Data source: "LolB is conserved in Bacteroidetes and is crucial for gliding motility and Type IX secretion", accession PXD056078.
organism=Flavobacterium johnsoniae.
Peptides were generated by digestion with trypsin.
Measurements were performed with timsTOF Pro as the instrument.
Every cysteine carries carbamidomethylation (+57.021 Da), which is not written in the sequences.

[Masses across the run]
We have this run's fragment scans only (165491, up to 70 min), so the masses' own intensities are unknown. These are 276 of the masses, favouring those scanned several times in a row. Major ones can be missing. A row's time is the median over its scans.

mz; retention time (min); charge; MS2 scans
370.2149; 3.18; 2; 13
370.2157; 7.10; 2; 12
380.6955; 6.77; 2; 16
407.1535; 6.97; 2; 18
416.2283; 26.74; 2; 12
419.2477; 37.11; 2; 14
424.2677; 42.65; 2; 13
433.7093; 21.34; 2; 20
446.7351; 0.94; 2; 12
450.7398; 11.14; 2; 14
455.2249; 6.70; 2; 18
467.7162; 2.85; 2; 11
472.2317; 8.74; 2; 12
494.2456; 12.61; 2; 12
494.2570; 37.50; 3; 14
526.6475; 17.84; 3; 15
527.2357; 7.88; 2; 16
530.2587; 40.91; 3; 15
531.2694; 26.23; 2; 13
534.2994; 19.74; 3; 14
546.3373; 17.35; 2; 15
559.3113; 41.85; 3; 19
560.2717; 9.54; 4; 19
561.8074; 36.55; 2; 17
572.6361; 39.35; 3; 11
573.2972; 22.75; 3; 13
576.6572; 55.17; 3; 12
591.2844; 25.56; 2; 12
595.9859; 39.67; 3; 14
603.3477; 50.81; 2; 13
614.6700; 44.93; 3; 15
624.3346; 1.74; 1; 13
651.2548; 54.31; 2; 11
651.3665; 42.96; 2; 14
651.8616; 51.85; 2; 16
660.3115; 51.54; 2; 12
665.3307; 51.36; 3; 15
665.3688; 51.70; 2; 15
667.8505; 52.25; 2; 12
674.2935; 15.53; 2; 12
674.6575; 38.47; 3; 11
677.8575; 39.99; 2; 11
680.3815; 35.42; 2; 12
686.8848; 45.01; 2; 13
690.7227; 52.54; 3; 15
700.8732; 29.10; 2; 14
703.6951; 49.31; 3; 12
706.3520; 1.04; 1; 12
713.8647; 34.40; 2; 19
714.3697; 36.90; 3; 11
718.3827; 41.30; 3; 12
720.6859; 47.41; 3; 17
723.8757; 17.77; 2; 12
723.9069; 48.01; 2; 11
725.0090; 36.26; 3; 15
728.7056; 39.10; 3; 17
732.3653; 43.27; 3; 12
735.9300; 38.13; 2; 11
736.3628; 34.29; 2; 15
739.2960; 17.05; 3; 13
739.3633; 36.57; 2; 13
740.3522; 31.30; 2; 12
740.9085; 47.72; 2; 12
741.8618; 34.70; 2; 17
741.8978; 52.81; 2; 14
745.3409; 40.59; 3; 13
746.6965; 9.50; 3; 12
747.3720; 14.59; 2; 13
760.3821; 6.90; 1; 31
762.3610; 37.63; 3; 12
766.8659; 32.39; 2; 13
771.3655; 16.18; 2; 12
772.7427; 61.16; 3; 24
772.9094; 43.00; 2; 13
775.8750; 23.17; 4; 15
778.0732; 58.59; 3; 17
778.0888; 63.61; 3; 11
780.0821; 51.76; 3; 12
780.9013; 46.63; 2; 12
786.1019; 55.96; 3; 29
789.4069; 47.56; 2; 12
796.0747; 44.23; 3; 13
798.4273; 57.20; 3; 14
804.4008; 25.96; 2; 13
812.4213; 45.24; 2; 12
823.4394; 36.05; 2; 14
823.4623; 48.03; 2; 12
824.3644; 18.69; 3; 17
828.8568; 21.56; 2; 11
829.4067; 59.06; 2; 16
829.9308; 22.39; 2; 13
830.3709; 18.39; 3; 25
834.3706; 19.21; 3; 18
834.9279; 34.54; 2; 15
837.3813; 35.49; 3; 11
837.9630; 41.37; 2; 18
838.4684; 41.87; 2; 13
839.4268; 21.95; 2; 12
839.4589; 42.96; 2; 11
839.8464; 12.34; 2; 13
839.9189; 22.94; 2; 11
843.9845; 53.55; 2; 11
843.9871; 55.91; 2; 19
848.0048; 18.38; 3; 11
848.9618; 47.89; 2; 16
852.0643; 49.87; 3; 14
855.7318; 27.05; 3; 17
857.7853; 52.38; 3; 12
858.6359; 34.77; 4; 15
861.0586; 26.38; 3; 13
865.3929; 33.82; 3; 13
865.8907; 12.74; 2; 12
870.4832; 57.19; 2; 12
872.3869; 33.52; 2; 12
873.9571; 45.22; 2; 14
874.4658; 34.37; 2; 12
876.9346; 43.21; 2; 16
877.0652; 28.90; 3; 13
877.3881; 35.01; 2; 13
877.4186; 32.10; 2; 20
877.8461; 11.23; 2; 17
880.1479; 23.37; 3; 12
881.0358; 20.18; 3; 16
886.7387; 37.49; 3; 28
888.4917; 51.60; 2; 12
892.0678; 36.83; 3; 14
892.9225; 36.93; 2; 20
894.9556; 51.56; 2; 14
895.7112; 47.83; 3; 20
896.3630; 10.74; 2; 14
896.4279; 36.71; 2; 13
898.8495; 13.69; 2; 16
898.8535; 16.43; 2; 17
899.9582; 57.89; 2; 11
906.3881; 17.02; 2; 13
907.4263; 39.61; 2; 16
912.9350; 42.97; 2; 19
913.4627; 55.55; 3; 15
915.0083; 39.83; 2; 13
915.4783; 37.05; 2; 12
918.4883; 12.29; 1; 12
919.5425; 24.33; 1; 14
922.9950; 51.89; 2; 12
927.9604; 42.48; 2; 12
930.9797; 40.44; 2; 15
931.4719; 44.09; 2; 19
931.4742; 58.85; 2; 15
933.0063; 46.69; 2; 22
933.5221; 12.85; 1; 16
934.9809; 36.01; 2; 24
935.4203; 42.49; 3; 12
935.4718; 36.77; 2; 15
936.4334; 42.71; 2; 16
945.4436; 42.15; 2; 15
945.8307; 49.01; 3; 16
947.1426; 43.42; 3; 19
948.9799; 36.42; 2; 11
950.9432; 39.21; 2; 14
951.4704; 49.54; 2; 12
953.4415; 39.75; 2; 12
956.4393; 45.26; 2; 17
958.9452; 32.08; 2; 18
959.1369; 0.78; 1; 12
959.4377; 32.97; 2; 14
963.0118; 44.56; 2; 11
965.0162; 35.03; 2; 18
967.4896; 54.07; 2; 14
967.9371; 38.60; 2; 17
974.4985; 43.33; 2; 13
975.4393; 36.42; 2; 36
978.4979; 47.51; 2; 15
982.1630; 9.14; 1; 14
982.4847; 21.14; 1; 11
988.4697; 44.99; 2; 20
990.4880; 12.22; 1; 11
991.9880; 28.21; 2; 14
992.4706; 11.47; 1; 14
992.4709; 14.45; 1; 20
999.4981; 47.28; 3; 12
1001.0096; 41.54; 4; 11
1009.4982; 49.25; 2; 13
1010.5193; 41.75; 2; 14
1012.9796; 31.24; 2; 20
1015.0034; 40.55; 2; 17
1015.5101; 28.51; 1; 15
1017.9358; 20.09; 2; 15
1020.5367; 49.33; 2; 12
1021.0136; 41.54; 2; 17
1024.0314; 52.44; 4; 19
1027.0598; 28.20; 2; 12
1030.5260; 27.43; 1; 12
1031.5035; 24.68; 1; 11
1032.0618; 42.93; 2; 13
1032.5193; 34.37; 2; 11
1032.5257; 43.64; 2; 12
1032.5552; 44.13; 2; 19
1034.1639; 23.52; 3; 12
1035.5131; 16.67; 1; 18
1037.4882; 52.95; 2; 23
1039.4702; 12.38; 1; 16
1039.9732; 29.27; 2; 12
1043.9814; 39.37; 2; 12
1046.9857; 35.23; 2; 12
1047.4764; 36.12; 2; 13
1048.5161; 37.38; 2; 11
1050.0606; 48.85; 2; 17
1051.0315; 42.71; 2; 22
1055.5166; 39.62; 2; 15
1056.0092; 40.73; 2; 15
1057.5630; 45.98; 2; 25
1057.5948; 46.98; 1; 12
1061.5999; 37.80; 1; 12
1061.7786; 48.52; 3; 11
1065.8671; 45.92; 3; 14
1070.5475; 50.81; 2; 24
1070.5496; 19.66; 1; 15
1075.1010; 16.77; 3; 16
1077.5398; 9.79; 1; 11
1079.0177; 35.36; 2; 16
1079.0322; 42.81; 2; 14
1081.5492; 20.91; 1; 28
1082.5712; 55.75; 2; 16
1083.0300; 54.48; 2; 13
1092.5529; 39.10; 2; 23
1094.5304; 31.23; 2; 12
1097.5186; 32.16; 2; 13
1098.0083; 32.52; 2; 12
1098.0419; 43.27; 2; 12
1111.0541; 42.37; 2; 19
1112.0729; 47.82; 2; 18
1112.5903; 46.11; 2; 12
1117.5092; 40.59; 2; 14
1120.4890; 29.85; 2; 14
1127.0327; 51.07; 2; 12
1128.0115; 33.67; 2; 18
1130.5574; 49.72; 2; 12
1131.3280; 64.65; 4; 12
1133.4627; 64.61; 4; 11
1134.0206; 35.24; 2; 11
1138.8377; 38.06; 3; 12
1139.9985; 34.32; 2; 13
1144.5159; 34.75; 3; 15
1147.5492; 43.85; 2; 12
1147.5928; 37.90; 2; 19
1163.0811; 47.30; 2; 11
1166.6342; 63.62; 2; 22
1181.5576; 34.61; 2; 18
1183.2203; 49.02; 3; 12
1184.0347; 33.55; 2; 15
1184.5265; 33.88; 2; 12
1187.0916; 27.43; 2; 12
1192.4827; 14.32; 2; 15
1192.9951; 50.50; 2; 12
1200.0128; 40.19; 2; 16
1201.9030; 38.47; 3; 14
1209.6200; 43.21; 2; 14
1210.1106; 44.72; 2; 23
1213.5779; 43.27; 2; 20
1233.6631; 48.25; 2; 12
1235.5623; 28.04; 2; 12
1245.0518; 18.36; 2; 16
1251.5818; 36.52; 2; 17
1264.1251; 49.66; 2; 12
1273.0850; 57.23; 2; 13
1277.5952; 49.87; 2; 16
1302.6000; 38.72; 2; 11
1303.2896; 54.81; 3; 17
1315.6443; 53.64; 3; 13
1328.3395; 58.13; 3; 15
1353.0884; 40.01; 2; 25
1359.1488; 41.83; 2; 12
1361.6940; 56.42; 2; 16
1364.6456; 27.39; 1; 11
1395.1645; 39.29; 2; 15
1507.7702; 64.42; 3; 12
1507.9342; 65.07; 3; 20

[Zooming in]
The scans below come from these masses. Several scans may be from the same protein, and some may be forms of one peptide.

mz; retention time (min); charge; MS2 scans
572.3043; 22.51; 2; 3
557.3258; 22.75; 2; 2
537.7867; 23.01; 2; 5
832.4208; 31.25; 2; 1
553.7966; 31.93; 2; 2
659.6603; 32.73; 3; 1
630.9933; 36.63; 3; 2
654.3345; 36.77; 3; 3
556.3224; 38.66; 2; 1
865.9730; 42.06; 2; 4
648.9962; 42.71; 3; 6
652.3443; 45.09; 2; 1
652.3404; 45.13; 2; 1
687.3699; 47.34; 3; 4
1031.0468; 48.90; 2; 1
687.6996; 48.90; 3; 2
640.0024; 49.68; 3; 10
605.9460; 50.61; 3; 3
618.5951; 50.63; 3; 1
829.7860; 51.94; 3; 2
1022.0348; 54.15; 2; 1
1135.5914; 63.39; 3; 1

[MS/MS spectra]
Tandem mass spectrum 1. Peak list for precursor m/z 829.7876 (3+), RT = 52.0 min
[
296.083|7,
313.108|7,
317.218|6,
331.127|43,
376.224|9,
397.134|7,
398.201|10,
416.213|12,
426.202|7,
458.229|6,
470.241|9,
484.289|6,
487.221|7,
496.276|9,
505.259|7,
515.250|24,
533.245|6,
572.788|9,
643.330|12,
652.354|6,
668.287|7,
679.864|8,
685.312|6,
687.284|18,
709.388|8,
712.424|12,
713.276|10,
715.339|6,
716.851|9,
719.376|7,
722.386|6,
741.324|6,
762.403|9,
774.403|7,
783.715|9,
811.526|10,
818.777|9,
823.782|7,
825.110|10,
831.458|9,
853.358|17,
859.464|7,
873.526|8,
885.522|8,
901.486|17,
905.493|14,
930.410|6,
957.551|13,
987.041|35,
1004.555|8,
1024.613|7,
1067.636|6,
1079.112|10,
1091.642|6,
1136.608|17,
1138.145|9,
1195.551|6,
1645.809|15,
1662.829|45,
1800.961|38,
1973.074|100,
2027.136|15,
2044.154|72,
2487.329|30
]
Peak annotations: y3 +GLK at 317.218; y20 at 1973.074; y20^2 at 987.041; y21 +A at 2044.154; y22^2 +L at 1079.112; y23^2 +D at 1136.608; b3 +TND at 331.127; b5 +LA at 515.250; b7 +GD at 687.284; y14-NH3^2 at 712.424; y21-NH3 at 2027.136; b3-H2O at 313.108; b4-H2O at 426.202; p-H2O^3 at 823.782; p at 2487.329
Candidate sequences:
1. TNDLAGDGTTTATVLAQAIVKEGLK, probability 90%
Source protein: Chaperonin GroEL (groEL, A5FIV1)

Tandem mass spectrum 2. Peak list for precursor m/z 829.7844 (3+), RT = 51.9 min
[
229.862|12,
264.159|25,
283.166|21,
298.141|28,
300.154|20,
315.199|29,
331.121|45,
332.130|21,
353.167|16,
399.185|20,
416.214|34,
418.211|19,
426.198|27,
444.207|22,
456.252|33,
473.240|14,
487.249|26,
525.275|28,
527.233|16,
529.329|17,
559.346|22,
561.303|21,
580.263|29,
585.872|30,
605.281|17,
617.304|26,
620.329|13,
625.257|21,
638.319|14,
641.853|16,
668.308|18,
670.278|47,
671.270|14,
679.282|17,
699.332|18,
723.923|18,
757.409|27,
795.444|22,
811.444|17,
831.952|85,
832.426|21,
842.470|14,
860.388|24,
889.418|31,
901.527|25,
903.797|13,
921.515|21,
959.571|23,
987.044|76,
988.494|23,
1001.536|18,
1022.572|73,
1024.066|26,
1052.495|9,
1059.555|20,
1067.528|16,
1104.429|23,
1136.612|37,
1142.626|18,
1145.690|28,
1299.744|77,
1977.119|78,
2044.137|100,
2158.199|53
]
Same precursor as scan 1 and at about the same time. The peaks in common include scan 1's b3, y20^2, y21 and y23^2.
Peak annotations: y20^2 at 987.044; y21 +A at 2044.137; y21^2 at 1022.572; y23^2 +DL at 1136.612; b3 +TND at 331.121; b4 +L at 444.207; b4-H2O at 426.198; b7-NH3 at 670.278; a4 at 416.214; int DLA at 300.154
Candidate sequences:
1. TNDLAGDGTTTATVLAQAIVKEGLK, probability 60%
Source protein: Chaperonin GroEL (groEL, A5FIV1), if the peptide is right

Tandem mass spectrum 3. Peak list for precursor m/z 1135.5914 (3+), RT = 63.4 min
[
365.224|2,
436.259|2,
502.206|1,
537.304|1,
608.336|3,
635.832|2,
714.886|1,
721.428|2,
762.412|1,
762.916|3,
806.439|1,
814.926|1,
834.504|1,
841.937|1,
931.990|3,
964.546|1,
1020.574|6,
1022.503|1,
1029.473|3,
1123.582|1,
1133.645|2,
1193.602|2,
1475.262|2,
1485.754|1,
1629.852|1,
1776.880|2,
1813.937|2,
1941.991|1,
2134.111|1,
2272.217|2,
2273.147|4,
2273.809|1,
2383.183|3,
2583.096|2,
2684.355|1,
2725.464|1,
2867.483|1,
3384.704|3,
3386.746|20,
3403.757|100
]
Peak annotations: y3 +FAK at 365.224; y4 +A at 436.259; y5 +T at 537.304; y6 +A at 608.336; y7 +I at 721.428; y8 +L at 834.504; y10 +GE at 1020.574; y11 +I at 1133.645; y18^2 at 931.990; y21 +ASI at 2134.111; b12^2 at 635.832; b16^2 at 814.926; b18 +AN at 1813.937; b28 at 2867.483; b15-H2O^2 at 762.412; b17-NH3^2 at 841.937; p at 3403.757; b15-H2O^2 isotope at 762.916
Candidate sequences:
1. VVGSDSDKIQQIASISANNDEVIGELIATAFAK at M+1, probability 60%
2. VVGSDSDKIQQIASISANN[+0.9840]DEVIGELIATAFAK, probability 20%
3. VVGSDSDKIQQIASISAN[+0.9840]NDEVIGELIATAFAK, probability 5%
Source protein: Chaperonin GroEL (groEL, A5FIV1)

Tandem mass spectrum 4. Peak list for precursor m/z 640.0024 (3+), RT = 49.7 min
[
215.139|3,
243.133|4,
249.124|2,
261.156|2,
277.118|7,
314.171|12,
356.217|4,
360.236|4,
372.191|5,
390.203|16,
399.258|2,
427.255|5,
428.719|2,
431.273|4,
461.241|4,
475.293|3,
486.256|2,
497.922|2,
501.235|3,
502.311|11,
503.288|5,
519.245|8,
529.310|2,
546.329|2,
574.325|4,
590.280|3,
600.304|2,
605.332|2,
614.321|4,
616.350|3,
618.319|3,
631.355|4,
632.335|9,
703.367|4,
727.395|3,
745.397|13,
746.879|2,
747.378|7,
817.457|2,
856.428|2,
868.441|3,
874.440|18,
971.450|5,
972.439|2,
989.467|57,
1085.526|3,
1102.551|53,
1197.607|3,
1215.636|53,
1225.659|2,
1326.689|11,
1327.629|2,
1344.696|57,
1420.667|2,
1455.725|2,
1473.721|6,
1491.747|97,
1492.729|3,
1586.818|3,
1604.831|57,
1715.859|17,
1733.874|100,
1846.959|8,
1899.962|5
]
Peak annotations: nothing assigned
Candidate sequences: unidentified

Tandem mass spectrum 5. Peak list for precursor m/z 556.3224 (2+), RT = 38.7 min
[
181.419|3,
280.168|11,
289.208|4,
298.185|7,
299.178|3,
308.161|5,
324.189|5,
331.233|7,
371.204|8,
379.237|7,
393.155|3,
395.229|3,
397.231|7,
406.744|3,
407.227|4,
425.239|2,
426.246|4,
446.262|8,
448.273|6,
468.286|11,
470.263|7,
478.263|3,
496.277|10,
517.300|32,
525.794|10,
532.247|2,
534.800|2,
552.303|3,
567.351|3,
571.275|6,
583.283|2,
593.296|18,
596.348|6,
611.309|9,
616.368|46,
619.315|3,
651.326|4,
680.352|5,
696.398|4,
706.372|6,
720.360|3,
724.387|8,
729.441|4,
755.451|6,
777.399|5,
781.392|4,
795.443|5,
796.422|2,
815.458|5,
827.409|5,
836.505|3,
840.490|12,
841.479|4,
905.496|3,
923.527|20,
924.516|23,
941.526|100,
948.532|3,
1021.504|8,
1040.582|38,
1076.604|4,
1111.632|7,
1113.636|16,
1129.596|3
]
Peak annotations: y3 +LAK at 331.233; y4 +D at 446.262; y5 +A at 517.300; y6 +V at 616.368; y7 +I at 729.441; y8^2 +T[-18.0106] at 406.744; y9 +E at 941.526; y10 +V at 1040.582; b5 at 496.277; y9-H2O at 923.527; y9-NH3 at 924.516; b5-H2O at 478.263; p at 1111.632; int VET[-18.0106]I at 425.239
Candidate sequences:
1. AVET[-18.0106]IVADLAK, probability 75%
2. AVE[-18.0106]TIVADLAK, probability 15%
Source protein: Chaperonin GroEL (groEL, A5FIV1)

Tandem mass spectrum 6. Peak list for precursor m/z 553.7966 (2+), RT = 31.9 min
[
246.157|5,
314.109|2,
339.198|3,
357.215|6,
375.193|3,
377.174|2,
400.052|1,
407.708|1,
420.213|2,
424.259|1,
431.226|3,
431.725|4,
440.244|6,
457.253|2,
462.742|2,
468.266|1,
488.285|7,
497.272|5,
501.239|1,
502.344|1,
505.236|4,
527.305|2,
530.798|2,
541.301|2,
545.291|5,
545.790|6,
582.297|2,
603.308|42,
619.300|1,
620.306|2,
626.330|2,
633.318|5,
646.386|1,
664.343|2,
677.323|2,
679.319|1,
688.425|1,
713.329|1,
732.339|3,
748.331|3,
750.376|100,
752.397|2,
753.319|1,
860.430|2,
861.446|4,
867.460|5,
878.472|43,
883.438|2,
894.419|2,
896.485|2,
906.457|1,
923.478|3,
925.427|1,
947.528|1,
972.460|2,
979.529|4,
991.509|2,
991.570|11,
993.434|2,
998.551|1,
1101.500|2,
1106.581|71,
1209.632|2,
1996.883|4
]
Peak annotations: y2 +AR at 246.157; y3 +E at 375.193; y4 +I at 488.285; y5 +D at 603.308; y6 +F at 750.376; y7 +K at 878.472; y8 +I at 991.570; b3 +DIK at 357.215; b5 +FD at 619.300; b7 +IE at 861.446; b7^2 at 431.226; b3-H2O at 339.198; p-NH3^2 at 545.291; p at 1106.581; p-NH3^2 isotope at 545.790
Candidate sequences:
1. DIKFDIEAR, probability 99%
Source protein: Chaperonin GroEL (groEL, A5FIV1)

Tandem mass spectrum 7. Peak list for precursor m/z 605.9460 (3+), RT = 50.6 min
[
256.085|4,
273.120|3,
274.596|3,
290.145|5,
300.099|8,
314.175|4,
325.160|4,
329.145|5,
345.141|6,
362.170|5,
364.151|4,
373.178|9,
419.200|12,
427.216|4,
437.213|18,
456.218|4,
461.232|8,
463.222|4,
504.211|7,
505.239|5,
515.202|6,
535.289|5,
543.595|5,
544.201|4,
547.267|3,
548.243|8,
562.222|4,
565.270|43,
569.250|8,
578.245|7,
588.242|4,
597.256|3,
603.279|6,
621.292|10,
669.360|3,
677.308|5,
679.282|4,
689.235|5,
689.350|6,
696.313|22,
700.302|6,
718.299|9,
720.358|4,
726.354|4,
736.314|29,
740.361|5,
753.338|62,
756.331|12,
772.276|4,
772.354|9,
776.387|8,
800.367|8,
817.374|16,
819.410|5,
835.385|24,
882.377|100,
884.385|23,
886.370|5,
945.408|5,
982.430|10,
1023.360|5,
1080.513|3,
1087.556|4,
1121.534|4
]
Peak annotations: y2 +DR at 290.145; y3 +F at 437.213; y4 +Q at 565.270; y5 +M at 696.313; y6 +G at 753.338; y7 +E at 882.377; y9 +VV at 1080.513; b6 at 621.292; b7 +D at 736.314; b8 +V at 835.385; y2-NH3 at 273.120; y3-H2O at 419.200; y4-H2O at 547.267; y4-NH3 at 548.243; y5-NH3 at 679.282; b5-H2O at 504.211; b6-H2O at 603.279; b7-H2O at 718.299; b8-H2O at 817.374; int FVD at 362.170; int DTF at 364.151; int DTFV at 463.222
Candidate sequences:
1. GTDTFVDVVEGMQFDR, probability 99%
Source protein: Chaperonin GroEL (groEL, A5FIV1)

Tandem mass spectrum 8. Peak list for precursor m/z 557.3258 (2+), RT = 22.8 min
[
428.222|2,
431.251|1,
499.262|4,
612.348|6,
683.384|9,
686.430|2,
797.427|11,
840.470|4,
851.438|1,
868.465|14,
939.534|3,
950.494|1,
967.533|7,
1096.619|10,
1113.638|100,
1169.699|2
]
Peak annotations: b4 at 428.222; b5 +A at 499.262; b6 +L at 612.348; b7 +A at 683.384; b8 +N at 797.427; b9 +A at 868.465; b10 +V at 967.533; y10-H2O at 939.534; b9-NH3 at 851.438; a9 at 840.470; p at 1113.638
Candidate sequences:
1. RGVDALANAVK, probability 99%
Source protein: Chaperonin GroEL (groEL, A5FIV1)

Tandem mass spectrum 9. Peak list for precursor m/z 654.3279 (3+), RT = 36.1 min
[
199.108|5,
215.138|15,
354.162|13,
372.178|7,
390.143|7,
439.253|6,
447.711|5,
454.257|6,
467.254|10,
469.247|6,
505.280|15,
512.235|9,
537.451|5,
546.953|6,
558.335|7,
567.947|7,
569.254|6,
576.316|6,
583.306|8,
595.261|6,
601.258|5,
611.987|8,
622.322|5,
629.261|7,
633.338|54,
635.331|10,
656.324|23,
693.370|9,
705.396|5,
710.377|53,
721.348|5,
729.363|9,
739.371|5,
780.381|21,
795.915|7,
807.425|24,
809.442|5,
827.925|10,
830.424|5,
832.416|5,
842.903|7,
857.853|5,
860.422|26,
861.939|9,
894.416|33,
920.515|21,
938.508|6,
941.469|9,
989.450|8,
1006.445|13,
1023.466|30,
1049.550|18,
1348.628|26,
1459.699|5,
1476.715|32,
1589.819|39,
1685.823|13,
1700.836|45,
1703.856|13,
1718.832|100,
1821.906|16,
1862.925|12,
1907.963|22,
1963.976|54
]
Peak annotations: y4 at 505.280; y5 +A at 576.316; y6 +G at 633.338; y7 +M[+15.9949] at 780.381; y8 +N at 894.416; y8^2 at 447.711; y9 +E at 1023.466; y9^2 at 512.235; y12 +DPL at 1348.628; y13 +K at 1476.715; y14 +L at 1589.819; y15 +E at 1718.832; b3 +EIE at 372.178; b8 at 938.508; y8-CH4SO at 830.424; y9-NH3 at 1006.445; y13-NH3 at 1459.699; y15-H2O at 1700.836; b3-H2O at 354.162; b4-H2O at 467.254; b6-H2O at 710.377; b7-H2O at 807.425; b8-H2O at 920.515; b9-H2O at 1049.550; a2 at 215.138; int NM[+15.9949]GA at 390.143
Candidate sequences:
1. EIELKDPLENM[+15.9949]GAQMVK, probability 99%
Source protein: Chaperonin GroEL (groEL, A5FIV1)

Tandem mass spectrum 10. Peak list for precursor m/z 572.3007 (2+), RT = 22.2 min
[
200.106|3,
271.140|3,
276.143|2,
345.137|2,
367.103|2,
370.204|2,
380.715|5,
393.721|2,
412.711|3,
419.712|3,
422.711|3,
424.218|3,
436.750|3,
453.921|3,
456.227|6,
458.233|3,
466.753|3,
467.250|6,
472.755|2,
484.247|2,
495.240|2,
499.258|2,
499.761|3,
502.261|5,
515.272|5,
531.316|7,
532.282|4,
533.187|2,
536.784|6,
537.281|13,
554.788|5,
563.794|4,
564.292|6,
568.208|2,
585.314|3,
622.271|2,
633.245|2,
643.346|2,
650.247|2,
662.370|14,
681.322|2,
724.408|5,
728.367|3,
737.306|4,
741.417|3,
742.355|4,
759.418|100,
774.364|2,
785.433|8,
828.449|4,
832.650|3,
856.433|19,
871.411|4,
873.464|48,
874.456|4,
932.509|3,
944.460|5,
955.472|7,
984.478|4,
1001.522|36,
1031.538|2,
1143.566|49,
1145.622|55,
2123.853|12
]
Peak annotations: y4 at 531.316; y5 +M at 662.370; y6 +P at 759.418; y7 +N at 873.464; y8^2 +A at 472.755; y9 +G at 1001.522; y10^2 +A at 536.784; b3 +AAG at 200.106; b4 +A at 271.140; y6-H2O at 741.417; y7-NH3 at 856.433; y9-NH3 at 984.478; p-NH3^2 at 563.794
Candidate sequences:
1. AAGANPMDLKR, probability 99%
Source protein: Chaperonin GroEL (groEL, A5FIV1)

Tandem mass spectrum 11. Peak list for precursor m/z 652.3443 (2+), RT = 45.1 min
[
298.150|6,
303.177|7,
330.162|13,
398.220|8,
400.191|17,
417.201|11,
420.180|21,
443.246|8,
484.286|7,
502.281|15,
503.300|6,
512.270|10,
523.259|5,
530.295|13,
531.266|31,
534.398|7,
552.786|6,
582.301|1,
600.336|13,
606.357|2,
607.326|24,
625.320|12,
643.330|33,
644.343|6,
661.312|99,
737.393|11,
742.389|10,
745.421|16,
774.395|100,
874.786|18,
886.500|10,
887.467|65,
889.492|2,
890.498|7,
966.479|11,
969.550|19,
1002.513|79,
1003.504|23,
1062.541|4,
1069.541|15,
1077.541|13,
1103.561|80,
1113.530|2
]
Peak annotations: y5 at 661.312; y6 +L at 774.395; y7 +I at 887.467; y8 +D at 1002.513; y9 +T at 1103.561; b4 at 417.201; b5-H2O at 512.270; p-H2O^2 at 643.330; int LTDI at 443.246
Candidate sequences:
1. SLTDILEIDER, probability 99%
Source protein: OST-HTH/LOTUS domain-containing protein (SAMN05444388_105156, A0A1M7BPV6)

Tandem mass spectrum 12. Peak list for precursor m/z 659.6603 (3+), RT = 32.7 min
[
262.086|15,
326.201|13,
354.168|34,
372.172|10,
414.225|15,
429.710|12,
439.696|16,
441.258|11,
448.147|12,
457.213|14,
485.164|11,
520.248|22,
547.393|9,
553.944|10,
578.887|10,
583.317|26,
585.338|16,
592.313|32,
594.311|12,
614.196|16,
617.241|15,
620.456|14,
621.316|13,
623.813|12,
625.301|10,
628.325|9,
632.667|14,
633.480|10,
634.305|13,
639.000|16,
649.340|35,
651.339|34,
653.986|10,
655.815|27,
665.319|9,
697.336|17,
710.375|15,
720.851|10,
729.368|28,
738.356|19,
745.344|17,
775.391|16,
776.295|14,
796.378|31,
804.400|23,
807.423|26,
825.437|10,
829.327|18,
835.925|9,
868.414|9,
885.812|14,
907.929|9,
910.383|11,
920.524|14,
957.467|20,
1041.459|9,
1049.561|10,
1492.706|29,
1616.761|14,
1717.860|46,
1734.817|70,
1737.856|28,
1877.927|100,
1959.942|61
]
Compared with scan 9, this peptide measures about 16.00 Da heavier. Shared peaks include that scan's b3. Shifted by that mass: scan 9's y5 to 592.313, y6 to 649.340, y7 to 796.378, y13 to 1492.706, y15 to 1734.817.
Peak annotations: y5 at 592.313; y6 +G at 649.340; y7 +M[+15.9949] at 796.378; y11^2 at 625.301; y13 +KD at 1492.706; y15 +EL at 1734.817; b3 +EIE at 372.172; b7 at 825.437; y6-CH4SO at 585.338; y13-NH3^2 at 738.356; b3-H2O at 354.168; b6-H2O at 710.375; b7-H2O at 807.423; b8-H2O at 920.524; b9-H2O at 1049.561; b11-H2O^2 at 655.815; p-NH3^3 at 653.986; int ENM[+15.9949]G at 448.147
Candidate sequences:
1. EIELKDPLENM[+15.9949]GAQM[+15.9949]VK, probability 99%
Source protein: Chaperonin GroEL (groEL, A5FIV1)

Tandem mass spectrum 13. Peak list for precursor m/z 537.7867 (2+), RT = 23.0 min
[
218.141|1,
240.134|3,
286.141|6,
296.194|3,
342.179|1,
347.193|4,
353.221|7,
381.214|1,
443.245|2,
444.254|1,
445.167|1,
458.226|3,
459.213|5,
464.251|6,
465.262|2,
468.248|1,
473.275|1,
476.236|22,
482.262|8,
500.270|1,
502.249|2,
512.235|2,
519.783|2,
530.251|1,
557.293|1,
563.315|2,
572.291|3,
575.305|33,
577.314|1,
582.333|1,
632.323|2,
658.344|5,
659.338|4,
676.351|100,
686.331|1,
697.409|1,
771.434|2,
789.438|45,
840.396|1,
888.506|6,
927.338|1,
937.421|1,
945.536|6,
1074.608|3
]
Peak annotations: y3 +EAK at 347.193; y4 +E at 476.236; y5 +V at 575.305; y6 +T at 676.351; y7 +I at 789.438; y8 +V at 888.506; y9 +G at 945.536; b3 +EGV at 286.141; b5 +IT at 500.270; y4-H2O at 458.226; y4-NH3 at 459.213; y5-H2O at 557.293; y6-H2O at 658.344; y7-H2O at 771.434; b4-H2O at 381.214; b5-H2O at 482.262
Candidate sequences:
1. EGVITVEEAK, probability 99%
Source protein: Chaperonin GroEL (groEL, A5FIV1)

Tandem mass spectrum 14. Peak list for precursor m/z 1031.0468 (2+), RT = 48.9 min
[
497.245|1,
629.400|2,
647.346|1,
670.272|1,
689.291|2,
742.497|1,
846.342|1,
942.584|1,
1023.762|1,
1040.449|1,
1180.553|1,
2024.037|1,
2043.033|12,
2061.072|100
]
Peak annotations: y6 at 629.400; y9 +TVL at 942.584; b5-H2O at 497.245; b7-NH3 at 670.272
Candidate sequences:
1. TNDLAGDGTTTATVLAQAIVK at M+1, probability 30%
2. TN[+0.9840]DLAGDGTTTATVLAQAIVK, probability 25%
Source protein: Chaperonin GroEL (groEL, A5FIV1), if the peptide is right

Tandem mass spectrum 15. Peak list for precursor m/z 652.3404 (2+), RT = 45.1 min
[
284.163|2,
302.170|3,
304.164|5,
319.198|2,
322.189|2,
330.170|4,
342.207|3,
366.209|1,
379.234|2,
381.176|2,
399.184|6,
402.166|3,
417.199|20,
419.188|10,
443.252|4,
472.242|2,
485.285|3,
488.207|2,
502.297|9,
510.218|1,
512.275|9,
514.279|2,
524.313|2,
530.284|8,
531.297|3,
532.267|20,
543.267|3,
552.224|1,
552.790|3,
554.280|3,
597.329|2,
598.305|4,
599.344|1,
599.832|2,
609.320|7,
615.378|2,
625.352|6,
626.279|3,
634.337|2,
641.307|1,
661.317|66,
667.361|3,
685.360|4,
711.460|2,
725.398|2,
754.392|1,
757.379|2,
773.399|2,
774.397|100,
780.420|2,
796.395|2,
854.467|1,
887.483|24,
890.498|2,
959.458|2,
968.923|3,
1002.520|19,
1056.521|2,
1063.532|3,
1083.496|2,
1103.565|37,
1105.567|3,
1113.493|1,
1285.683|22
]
Same precursor as scan 11 and at about the same time. Recurring here: that scan's b4, y5, y6, y7, y8 and y9.
Peak annotations: y2 +ER at 304.164; y3 +D at 419.188; y4 +I at 532.267; y5 +E at 661.317; y6 +L at 774.397; y7 +I at 887.483; y8 +D at 1002.520; y9 +T at 1103.565; b3 +SLT at 302.170; b4 +D at 417.199; b5 +I at 530.284; y3-NH3 at 402.166; y6-NH3 at 757.379; y9-H2O^2 at 543.267; b3-H2O at 284.163; b4-H2O at 399.184; b5-H2O at 512.275; b6-H2O at 625.352; b7-H2O at 754.392; int LTDI at 443.252
Candidate sequences:
1. SLTDILEIDER, probability 99%
Source protein: OST-HTH/LOTUS domain-containing protein (SAMN05444388_105156, A0A1M7BPV6)

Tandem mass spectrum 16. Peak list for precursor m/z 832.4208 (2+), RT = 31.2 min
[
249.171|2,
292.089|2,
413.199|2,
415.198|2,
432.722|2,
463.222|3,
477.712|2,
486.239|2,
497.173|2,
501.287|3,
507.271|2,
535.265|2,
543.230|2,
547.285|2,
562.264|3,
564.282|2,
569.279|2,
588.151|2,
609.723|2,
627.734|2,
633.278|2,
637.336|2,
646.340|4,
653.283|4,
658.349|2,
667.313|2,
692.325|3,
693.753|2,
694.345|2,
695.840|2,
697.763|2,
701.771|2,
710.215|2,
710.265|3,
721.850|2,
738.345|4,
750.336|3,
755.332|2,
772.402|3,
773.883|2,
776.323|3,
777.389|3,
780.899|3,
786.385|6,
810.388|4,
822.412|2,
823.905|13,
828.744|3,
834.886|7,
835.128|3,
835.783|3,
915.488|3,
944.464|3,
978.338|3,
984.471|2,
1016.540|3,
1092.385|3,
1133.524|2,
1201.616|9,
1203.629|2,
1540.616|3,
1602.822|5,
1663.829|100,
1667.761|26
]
Peak annotations: y7 at 786.385; y10 +WTK at 1201.616; y12^2 +AD at 694.345; b4 at 463.222; b6 +WT at 750.336; p-NH3^2 at 823.905; p at 1663.829
Candidate sequences:
1. IYADWTKPNANGWK, probability 90%
Source protein: OST-HTH/LOTUS domain-containing protein (SAMN05444388_105156, A0A1M7BPV6)

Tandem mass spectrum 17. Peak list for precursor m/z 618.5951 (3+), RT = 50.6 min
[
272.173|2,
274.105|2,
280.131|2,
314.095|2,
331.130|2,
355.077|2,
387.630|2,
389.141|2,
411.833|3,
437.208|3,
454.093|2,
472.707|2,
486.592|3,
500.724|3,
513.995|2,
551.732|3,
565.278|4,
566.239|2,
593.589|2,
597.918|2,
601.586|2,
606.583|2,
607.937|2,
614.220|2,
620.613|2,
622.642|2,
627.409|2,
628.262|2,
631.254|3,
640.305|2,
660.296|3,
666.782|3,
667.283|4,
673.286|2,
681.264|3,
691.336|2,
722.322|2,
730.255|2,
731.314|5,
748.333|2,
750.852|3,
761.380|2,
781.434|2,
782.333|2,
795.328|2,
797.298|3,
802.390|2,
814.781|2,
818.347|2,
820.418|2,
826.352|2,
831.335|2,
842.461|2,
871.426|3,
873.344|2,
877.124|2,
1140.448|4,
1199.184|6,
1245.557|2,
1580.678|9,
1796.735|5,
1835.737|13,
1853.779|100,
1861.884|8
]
Peak annotations: nothing assigned
Candidate sequences: unassigned

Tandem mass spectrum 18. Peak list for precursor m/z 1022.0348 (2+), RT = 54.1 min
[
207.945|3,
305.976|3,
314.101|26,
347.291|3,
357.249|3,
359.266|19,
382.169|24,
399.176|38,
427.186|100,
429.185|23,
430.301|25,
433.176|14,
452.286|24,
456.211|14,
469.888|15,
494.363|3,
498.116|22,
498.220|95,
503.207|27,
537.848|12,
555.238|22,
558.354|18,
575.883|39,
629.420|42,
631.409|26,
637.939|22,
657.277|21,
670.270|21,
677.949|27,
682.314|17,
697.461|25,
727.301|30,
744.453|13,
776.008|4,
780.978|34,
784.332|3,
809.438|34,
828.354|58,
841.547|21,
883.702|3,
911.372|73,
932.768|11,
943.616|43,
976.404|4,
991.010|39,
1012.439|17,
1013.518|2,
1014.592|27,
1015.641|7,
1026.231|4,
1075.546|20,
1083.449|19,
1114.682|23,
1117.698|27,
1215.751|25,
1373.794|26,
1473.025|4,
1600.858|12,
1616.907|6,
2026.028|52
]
Peak annotations: y3 +IVK at 359.266; y4 +A at 430.301; y5 +Q at 558.354; y8 +VLA at 841.547; y11 +TAT at 1114.682; y12 +T at 1215.751; y14 +GT at 1373.794; y17 +AGD at 1616.907; b3 +TN[-17.0265]D at 314.101; b4 +L at 427.186; b5 +A at 498.220; b6 +G at 555.238; b7 +D at 670.270; b8 +G at 727.301; b10-H2O at 911.372; b11-H2O at 1012.439; b12-H2O at 1083.449; p-NH3^2 at 1013.518
Candidate sequences:
1. TN[-17.0265]DLAGDGTTTATVLAQAIVK, probability 70%
Source protein: Chaperonin GroEL (groEL, A5FIV1), if the peptide is right

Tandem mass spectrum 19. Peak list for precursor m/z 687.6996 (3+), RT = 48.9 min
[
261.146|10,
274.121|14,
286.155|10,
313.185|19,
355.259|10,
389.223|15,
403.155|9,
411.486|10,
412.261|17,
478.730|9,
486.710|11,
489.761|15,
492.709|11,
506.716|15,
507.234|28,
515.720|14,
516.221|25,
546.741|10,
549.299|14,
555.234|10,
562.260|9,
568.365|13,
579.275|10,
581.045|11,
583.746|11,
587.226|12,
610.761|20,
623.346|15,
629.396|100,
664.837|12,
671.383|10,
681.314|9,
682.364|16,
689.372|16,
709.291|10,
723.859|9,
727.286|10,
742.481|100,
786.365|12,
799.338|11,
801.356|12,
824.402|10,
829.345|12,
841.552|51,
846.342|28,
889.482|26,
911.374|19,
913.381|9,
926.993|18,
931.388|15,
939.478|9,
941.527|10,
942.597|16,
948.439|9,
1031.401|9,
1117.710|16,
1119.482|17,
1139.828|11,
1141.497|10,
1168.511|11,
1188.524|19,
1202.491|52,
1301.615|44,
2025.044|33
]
Peak annotations: y6 at 629.396; y7 +L at 742.481; y8 +V at 841.552; y9 +T at 942.597; b5 at 516.221; b9 at 846.342; b12 +TTA at 1119.482; b6-H2O at 555.234; b8-H2O at 727.286; b11-NH3 at 1031.401; int LAQ at 313.185
Candidate sequences:
1. TN[+0.9840]DLAGDGTTTATVLAQAIVK, probability 85%
Source protein: Chaperonin GroEL (groEL, A5FIV1)

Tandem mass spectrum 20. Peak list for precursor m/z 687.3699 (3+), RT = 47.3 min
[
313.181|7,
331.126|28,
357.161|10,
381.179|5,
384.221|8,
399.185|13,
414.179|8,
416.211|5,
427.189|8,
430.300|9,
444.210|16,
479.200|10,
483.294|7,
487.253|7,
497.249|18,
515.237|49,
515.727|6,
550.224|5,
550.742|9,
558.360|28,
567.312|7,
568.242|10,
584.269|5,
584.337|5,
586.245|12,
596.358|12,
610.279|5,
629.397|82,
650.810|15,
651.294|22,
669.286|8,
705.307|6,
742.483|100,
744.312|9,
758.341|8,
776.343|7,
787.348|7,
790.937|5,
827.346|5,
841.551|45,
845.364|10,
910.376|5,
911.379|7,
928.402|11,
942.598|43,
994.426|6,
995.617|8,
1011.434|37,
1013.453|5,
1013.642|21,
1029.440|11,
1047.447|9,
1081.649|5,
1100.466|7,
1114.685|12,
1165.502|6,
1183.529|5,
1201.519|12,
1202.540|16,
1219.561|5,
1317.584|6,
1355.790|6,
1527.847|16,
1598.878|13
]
Against scan 19, this peptide measures about 0.99 Da lighter. Shared peaks include that scan's y6, y7, y8 and y9. Shifted by that mass: scan 19's b9 to 845.364.
Peak annotations: y4 at 430.300; y5 +Q at 558.360; y6 +A at 629.397; y7 +L at 742.483; y8 +V at 841.551; y9 +T at 942.598; y10 +A at 1013.642; y11 +T at 1114.685; b3 +TND at 331.126; b4 +L at 444.210; b8 at 744.312; b9 +T at 845.364; b11 +TT at 1047.447; b13 +AT at 1219.561; y10-H2O at 995.617; y14-H2O at 1355.790; y16-H2O at 1527.847; y17-H2O at 1598.878; b4-NH3 at 427.189; b7-H2O at 669.286; b9-H2O at 827.346; b10-H2O at 928.402; b11-H2O at 1029.440; b13-H2O at 1201.519; a4 at 416.211
Candidate sequences:
1. TNDLAGDGTTTATVLAQAIVK, probability 99%
Source protein: Chaperonin GroEL (groEL, A5FIV1)

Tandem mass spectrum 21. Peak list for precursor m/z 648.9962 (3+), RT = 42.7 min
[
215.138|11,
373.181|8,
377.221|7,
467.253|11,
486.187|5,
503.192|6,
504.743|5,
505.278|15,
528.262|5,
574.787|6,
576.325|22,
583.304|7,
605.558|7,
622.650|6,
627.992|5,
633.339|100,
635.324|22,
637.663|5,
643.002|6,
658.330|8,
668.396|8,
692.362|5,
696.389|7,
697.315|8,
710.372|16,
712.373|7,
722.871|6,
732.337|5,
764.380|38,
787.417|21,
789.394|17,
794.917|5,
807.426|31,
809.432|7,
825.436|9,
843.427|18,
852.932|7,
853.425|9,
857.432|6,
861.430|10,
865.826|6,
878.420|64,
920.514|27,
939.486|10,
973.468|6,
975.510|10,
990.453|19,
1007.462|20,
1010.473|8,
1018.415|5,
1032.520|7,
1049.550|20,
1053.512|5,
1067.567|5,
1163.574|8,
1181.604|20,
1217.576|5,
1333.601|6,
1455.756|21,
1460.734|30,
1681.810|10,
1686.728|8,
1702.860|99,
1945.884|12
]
Against scan 9, this peptide measures about 16.00 Da lighter. Shared peaks include that scan's y4, y5 and y6. Shifted by that mass: scan 9's y7 to 764.380, y8 to 878.420, y9 to 1007.462, y13 to 1460.734, y15 to 1702.860.
Peak annotations: y3 +MVK at 377.221; y4 +Q at 505.278; y5 +A at 576.325; y6 +G at 633.339; y7 +M at 764.380; y8 +N at 878.420; y9 +E at 1007.462; y13 at 1460.734; y14^2 +L at 787.417; y15 +E at 1702.860; b7 at 825.436; b9 +LE at 1067.567; b10 +N at 1181.604; y9-NH3 at 990.453; y15-NH3^2 at 843.427; b4-H2O at 467.253; b6-H2O at 710.372; b7-H2O at 807.426; b8-H2O at 920.514; b9-H2O at 1049.550; b10-H2O at 1163.574; b15-H2O at 1681.810; a2 at 215.138; p-H2O^3 at 643.002
Candidate sequences:
1. EIELKDPLENMGAQMVK, probability 99%
Source protein: Chaperonin GroEL (groEL, A5FIV1)

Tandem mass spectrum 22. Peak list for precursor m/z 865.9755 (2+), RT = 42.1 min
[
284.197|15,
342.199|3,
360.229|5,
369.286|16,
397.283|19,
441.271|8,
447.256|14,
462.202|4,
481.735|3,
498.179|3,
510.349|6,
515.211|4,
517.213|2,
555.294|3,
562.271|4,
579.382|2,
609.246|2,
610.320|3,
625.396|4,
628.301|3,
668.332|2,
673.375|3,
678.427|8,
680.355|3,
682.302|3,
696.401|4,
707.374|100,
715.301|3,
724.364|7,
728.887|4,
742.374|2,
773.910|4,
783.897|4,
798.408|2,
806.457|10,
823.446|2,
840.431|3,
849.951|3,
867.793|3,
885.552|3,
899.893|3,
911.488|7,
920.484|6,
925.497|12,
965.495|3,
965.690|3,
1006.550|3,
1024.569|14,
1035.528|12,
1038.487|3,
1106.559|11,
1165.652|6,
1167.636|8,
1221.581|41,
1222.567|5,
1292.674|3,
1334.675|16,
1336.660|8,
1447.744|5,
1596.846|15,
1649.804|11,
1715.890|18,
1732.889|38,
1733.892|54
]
Peak annotations: y3 +NVK at 360.229; y4 +S at 447.256; y5 +Y at 610.320; y6 +P at 707.374; y8 +NV at 920.484; y9 +D at 1035.528; y10 +A at 1106.559; y11 +D at 1221.581; y12 +I at 1334.675; y13 +L at 1447.744; y13^2 at 724.364; y14^2 +V at 773.910; b3 +LAV at 284.197; b4 +L at 397.283; b6 +ID at 625.396; b9 +ADN at 925.497; b10 +V at 1024.569; b7-H2O at 678.427; b10-H2O at 1006.550; a4 at 369.286; int VLID at 441.271; int PYSN at 462.202
Candidate sequences:
1. LAVLIDADNVPYSNVK, probability 99%
Source protein: OST-HTH/LOTUS domain-containing protein (SAMN05444388_105156, A0A1M7BPV6)

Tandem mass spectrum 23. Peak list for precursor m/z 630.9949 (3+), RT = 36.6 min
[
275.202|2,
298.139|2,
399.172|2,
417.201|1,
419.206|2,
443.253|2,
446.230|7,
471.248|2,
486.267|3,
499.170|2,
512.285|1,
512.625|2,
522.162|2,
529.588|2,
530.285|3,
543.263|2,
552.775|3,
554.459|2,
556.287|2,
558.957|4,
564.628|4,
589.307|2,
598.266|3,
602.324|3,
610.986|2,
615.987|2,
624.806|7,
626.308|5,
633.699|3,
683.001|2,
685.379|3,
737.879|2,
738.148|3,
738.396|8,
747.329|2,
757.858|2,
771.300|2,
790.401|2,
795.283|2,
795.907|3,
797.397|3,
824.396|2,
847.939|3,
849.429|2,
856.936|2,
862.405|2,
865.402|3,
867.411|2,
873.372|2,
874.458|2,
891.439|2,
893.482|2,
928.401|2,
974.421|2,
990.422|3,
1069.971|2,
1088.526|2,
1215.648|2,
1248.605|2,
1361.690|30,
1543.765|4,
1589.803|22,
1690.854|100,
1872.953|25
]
Compared with scan 11, this peptide measures about 587.29 Da heavier. Shared peaks include scan 11's b4. Shifted by that mass: scan 11's y5 to 1248.605 (y10 here), y6 to 1361.690 (y11 here), y8 to 1589.803 (y13 here), y9 to 1690.854 (y14 here).
Peak annotations: y7^2 at 446.230; y10 +EID at 1248.605; y10^2 at 624.806; y11 +L at 1361.690; y13 +DI at 1589.803; y14 +T at 1690.854; b4 at 417.201; b5 +I at 530.285; int LTDI at 443.253; int DILE at 471.248
Candidate sequences:
1. SLTDILEIDERESDKK, probability 90%
Source protein: OST-HTH/LOTUS domain-containing protein (SAMN05444388_105156, A0A1M7BPV6)

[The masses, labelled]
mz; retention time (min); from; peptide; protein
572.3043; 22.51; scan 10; AAGANPMDLKR; groEL
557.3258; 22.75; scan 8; RGVDALANAVK; groEL
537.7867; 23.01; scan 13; EGVITVEEAK; groEL
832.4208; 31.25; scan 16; IYADWTKPNANGWK; OST-HTH/LOTUS domain-containing protein (A0A1M7BPV6)
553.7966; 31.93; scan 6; DIKFDIEAR; groEL
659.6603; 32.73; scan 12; EIELKDPLENM[+15.9949]GAQM[+15.9949]VK; groEL
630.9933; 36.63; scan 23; SLTDILEIDERESDKK; OST-HTH/LOTUS domain-containing protein (A0A1M7BPV6)
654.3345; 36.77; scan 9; EIELKDPLENM[+15.9949]GAQMVK; groEL
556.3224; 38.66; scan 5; AVET[-18.0106]IVADLAK (site uncertain); groEL
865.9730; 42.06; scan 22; LAVLIDADNVPYSNVK; OST-HTH/LOTUS domain-containing protein (A0A1M7BPV6)
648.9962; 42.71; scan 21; EIELKDPLENMGAQMVK; groEL
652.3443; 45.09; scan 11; SLTDILEIDER; OST-HTH/LOTUS domain-containing protein (A0A1M7BPV6)
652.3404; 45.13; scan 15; SLTDILEIDER; OST-HTH/LOTUS domain-containing protein (A0A1M7BPV6)
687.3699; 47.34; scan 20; TNDLAGDGTTTATVLAQAIVK; groEL
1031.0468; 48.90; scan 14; TNDLAGDGTTTATVLAQAIVK at M+1 (only a guess); groEL, if the peptide is right
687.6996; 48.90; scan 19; TN[+0.9840]DLAGDGTTTATVLAQAIVK; groEL
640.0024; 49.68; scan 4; not assigned; -
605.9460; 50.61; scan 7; GTDTFVDVVEGMQFDR; groEL
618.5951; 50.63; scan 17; not assigned; -
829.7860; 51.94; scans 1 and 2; TNDLAGDGTTTATVLAQAIVKEGLK; groEL
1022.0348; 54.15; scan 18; TN[-17.0265]DLAGDGTTTATVLAQAIVK (uncertain); groEL, if the peptide is right
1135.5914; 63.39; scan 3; VVGSDSDKIQQIASISANNDEVIGELIATAFAK at M+1 (modification uncertain); groEL

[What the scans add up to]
- Scans 1, 3, 5, 6, 7, 8, 9, 10, 12, 13, 19, 20 and 21: 10 peptides of Chaperonin GroEL (groEL, A5FIV1). These scans cover residues 4-12, 17-27, 58-74, 80-104, 107-117, 122-132, 136-168 and 172-197 of its 543 residues. Scans 2, 14 and 18 may belong here too.
- Scans 11, 15, 16, 22 and 23: 4 peptides of OST-HTH/LOTUS domain-containing protein (SAMN05444388_105156, A0A1M7BPV6). These scans cover residues 11-26, 43-56 and 232-247 of its 259 residues.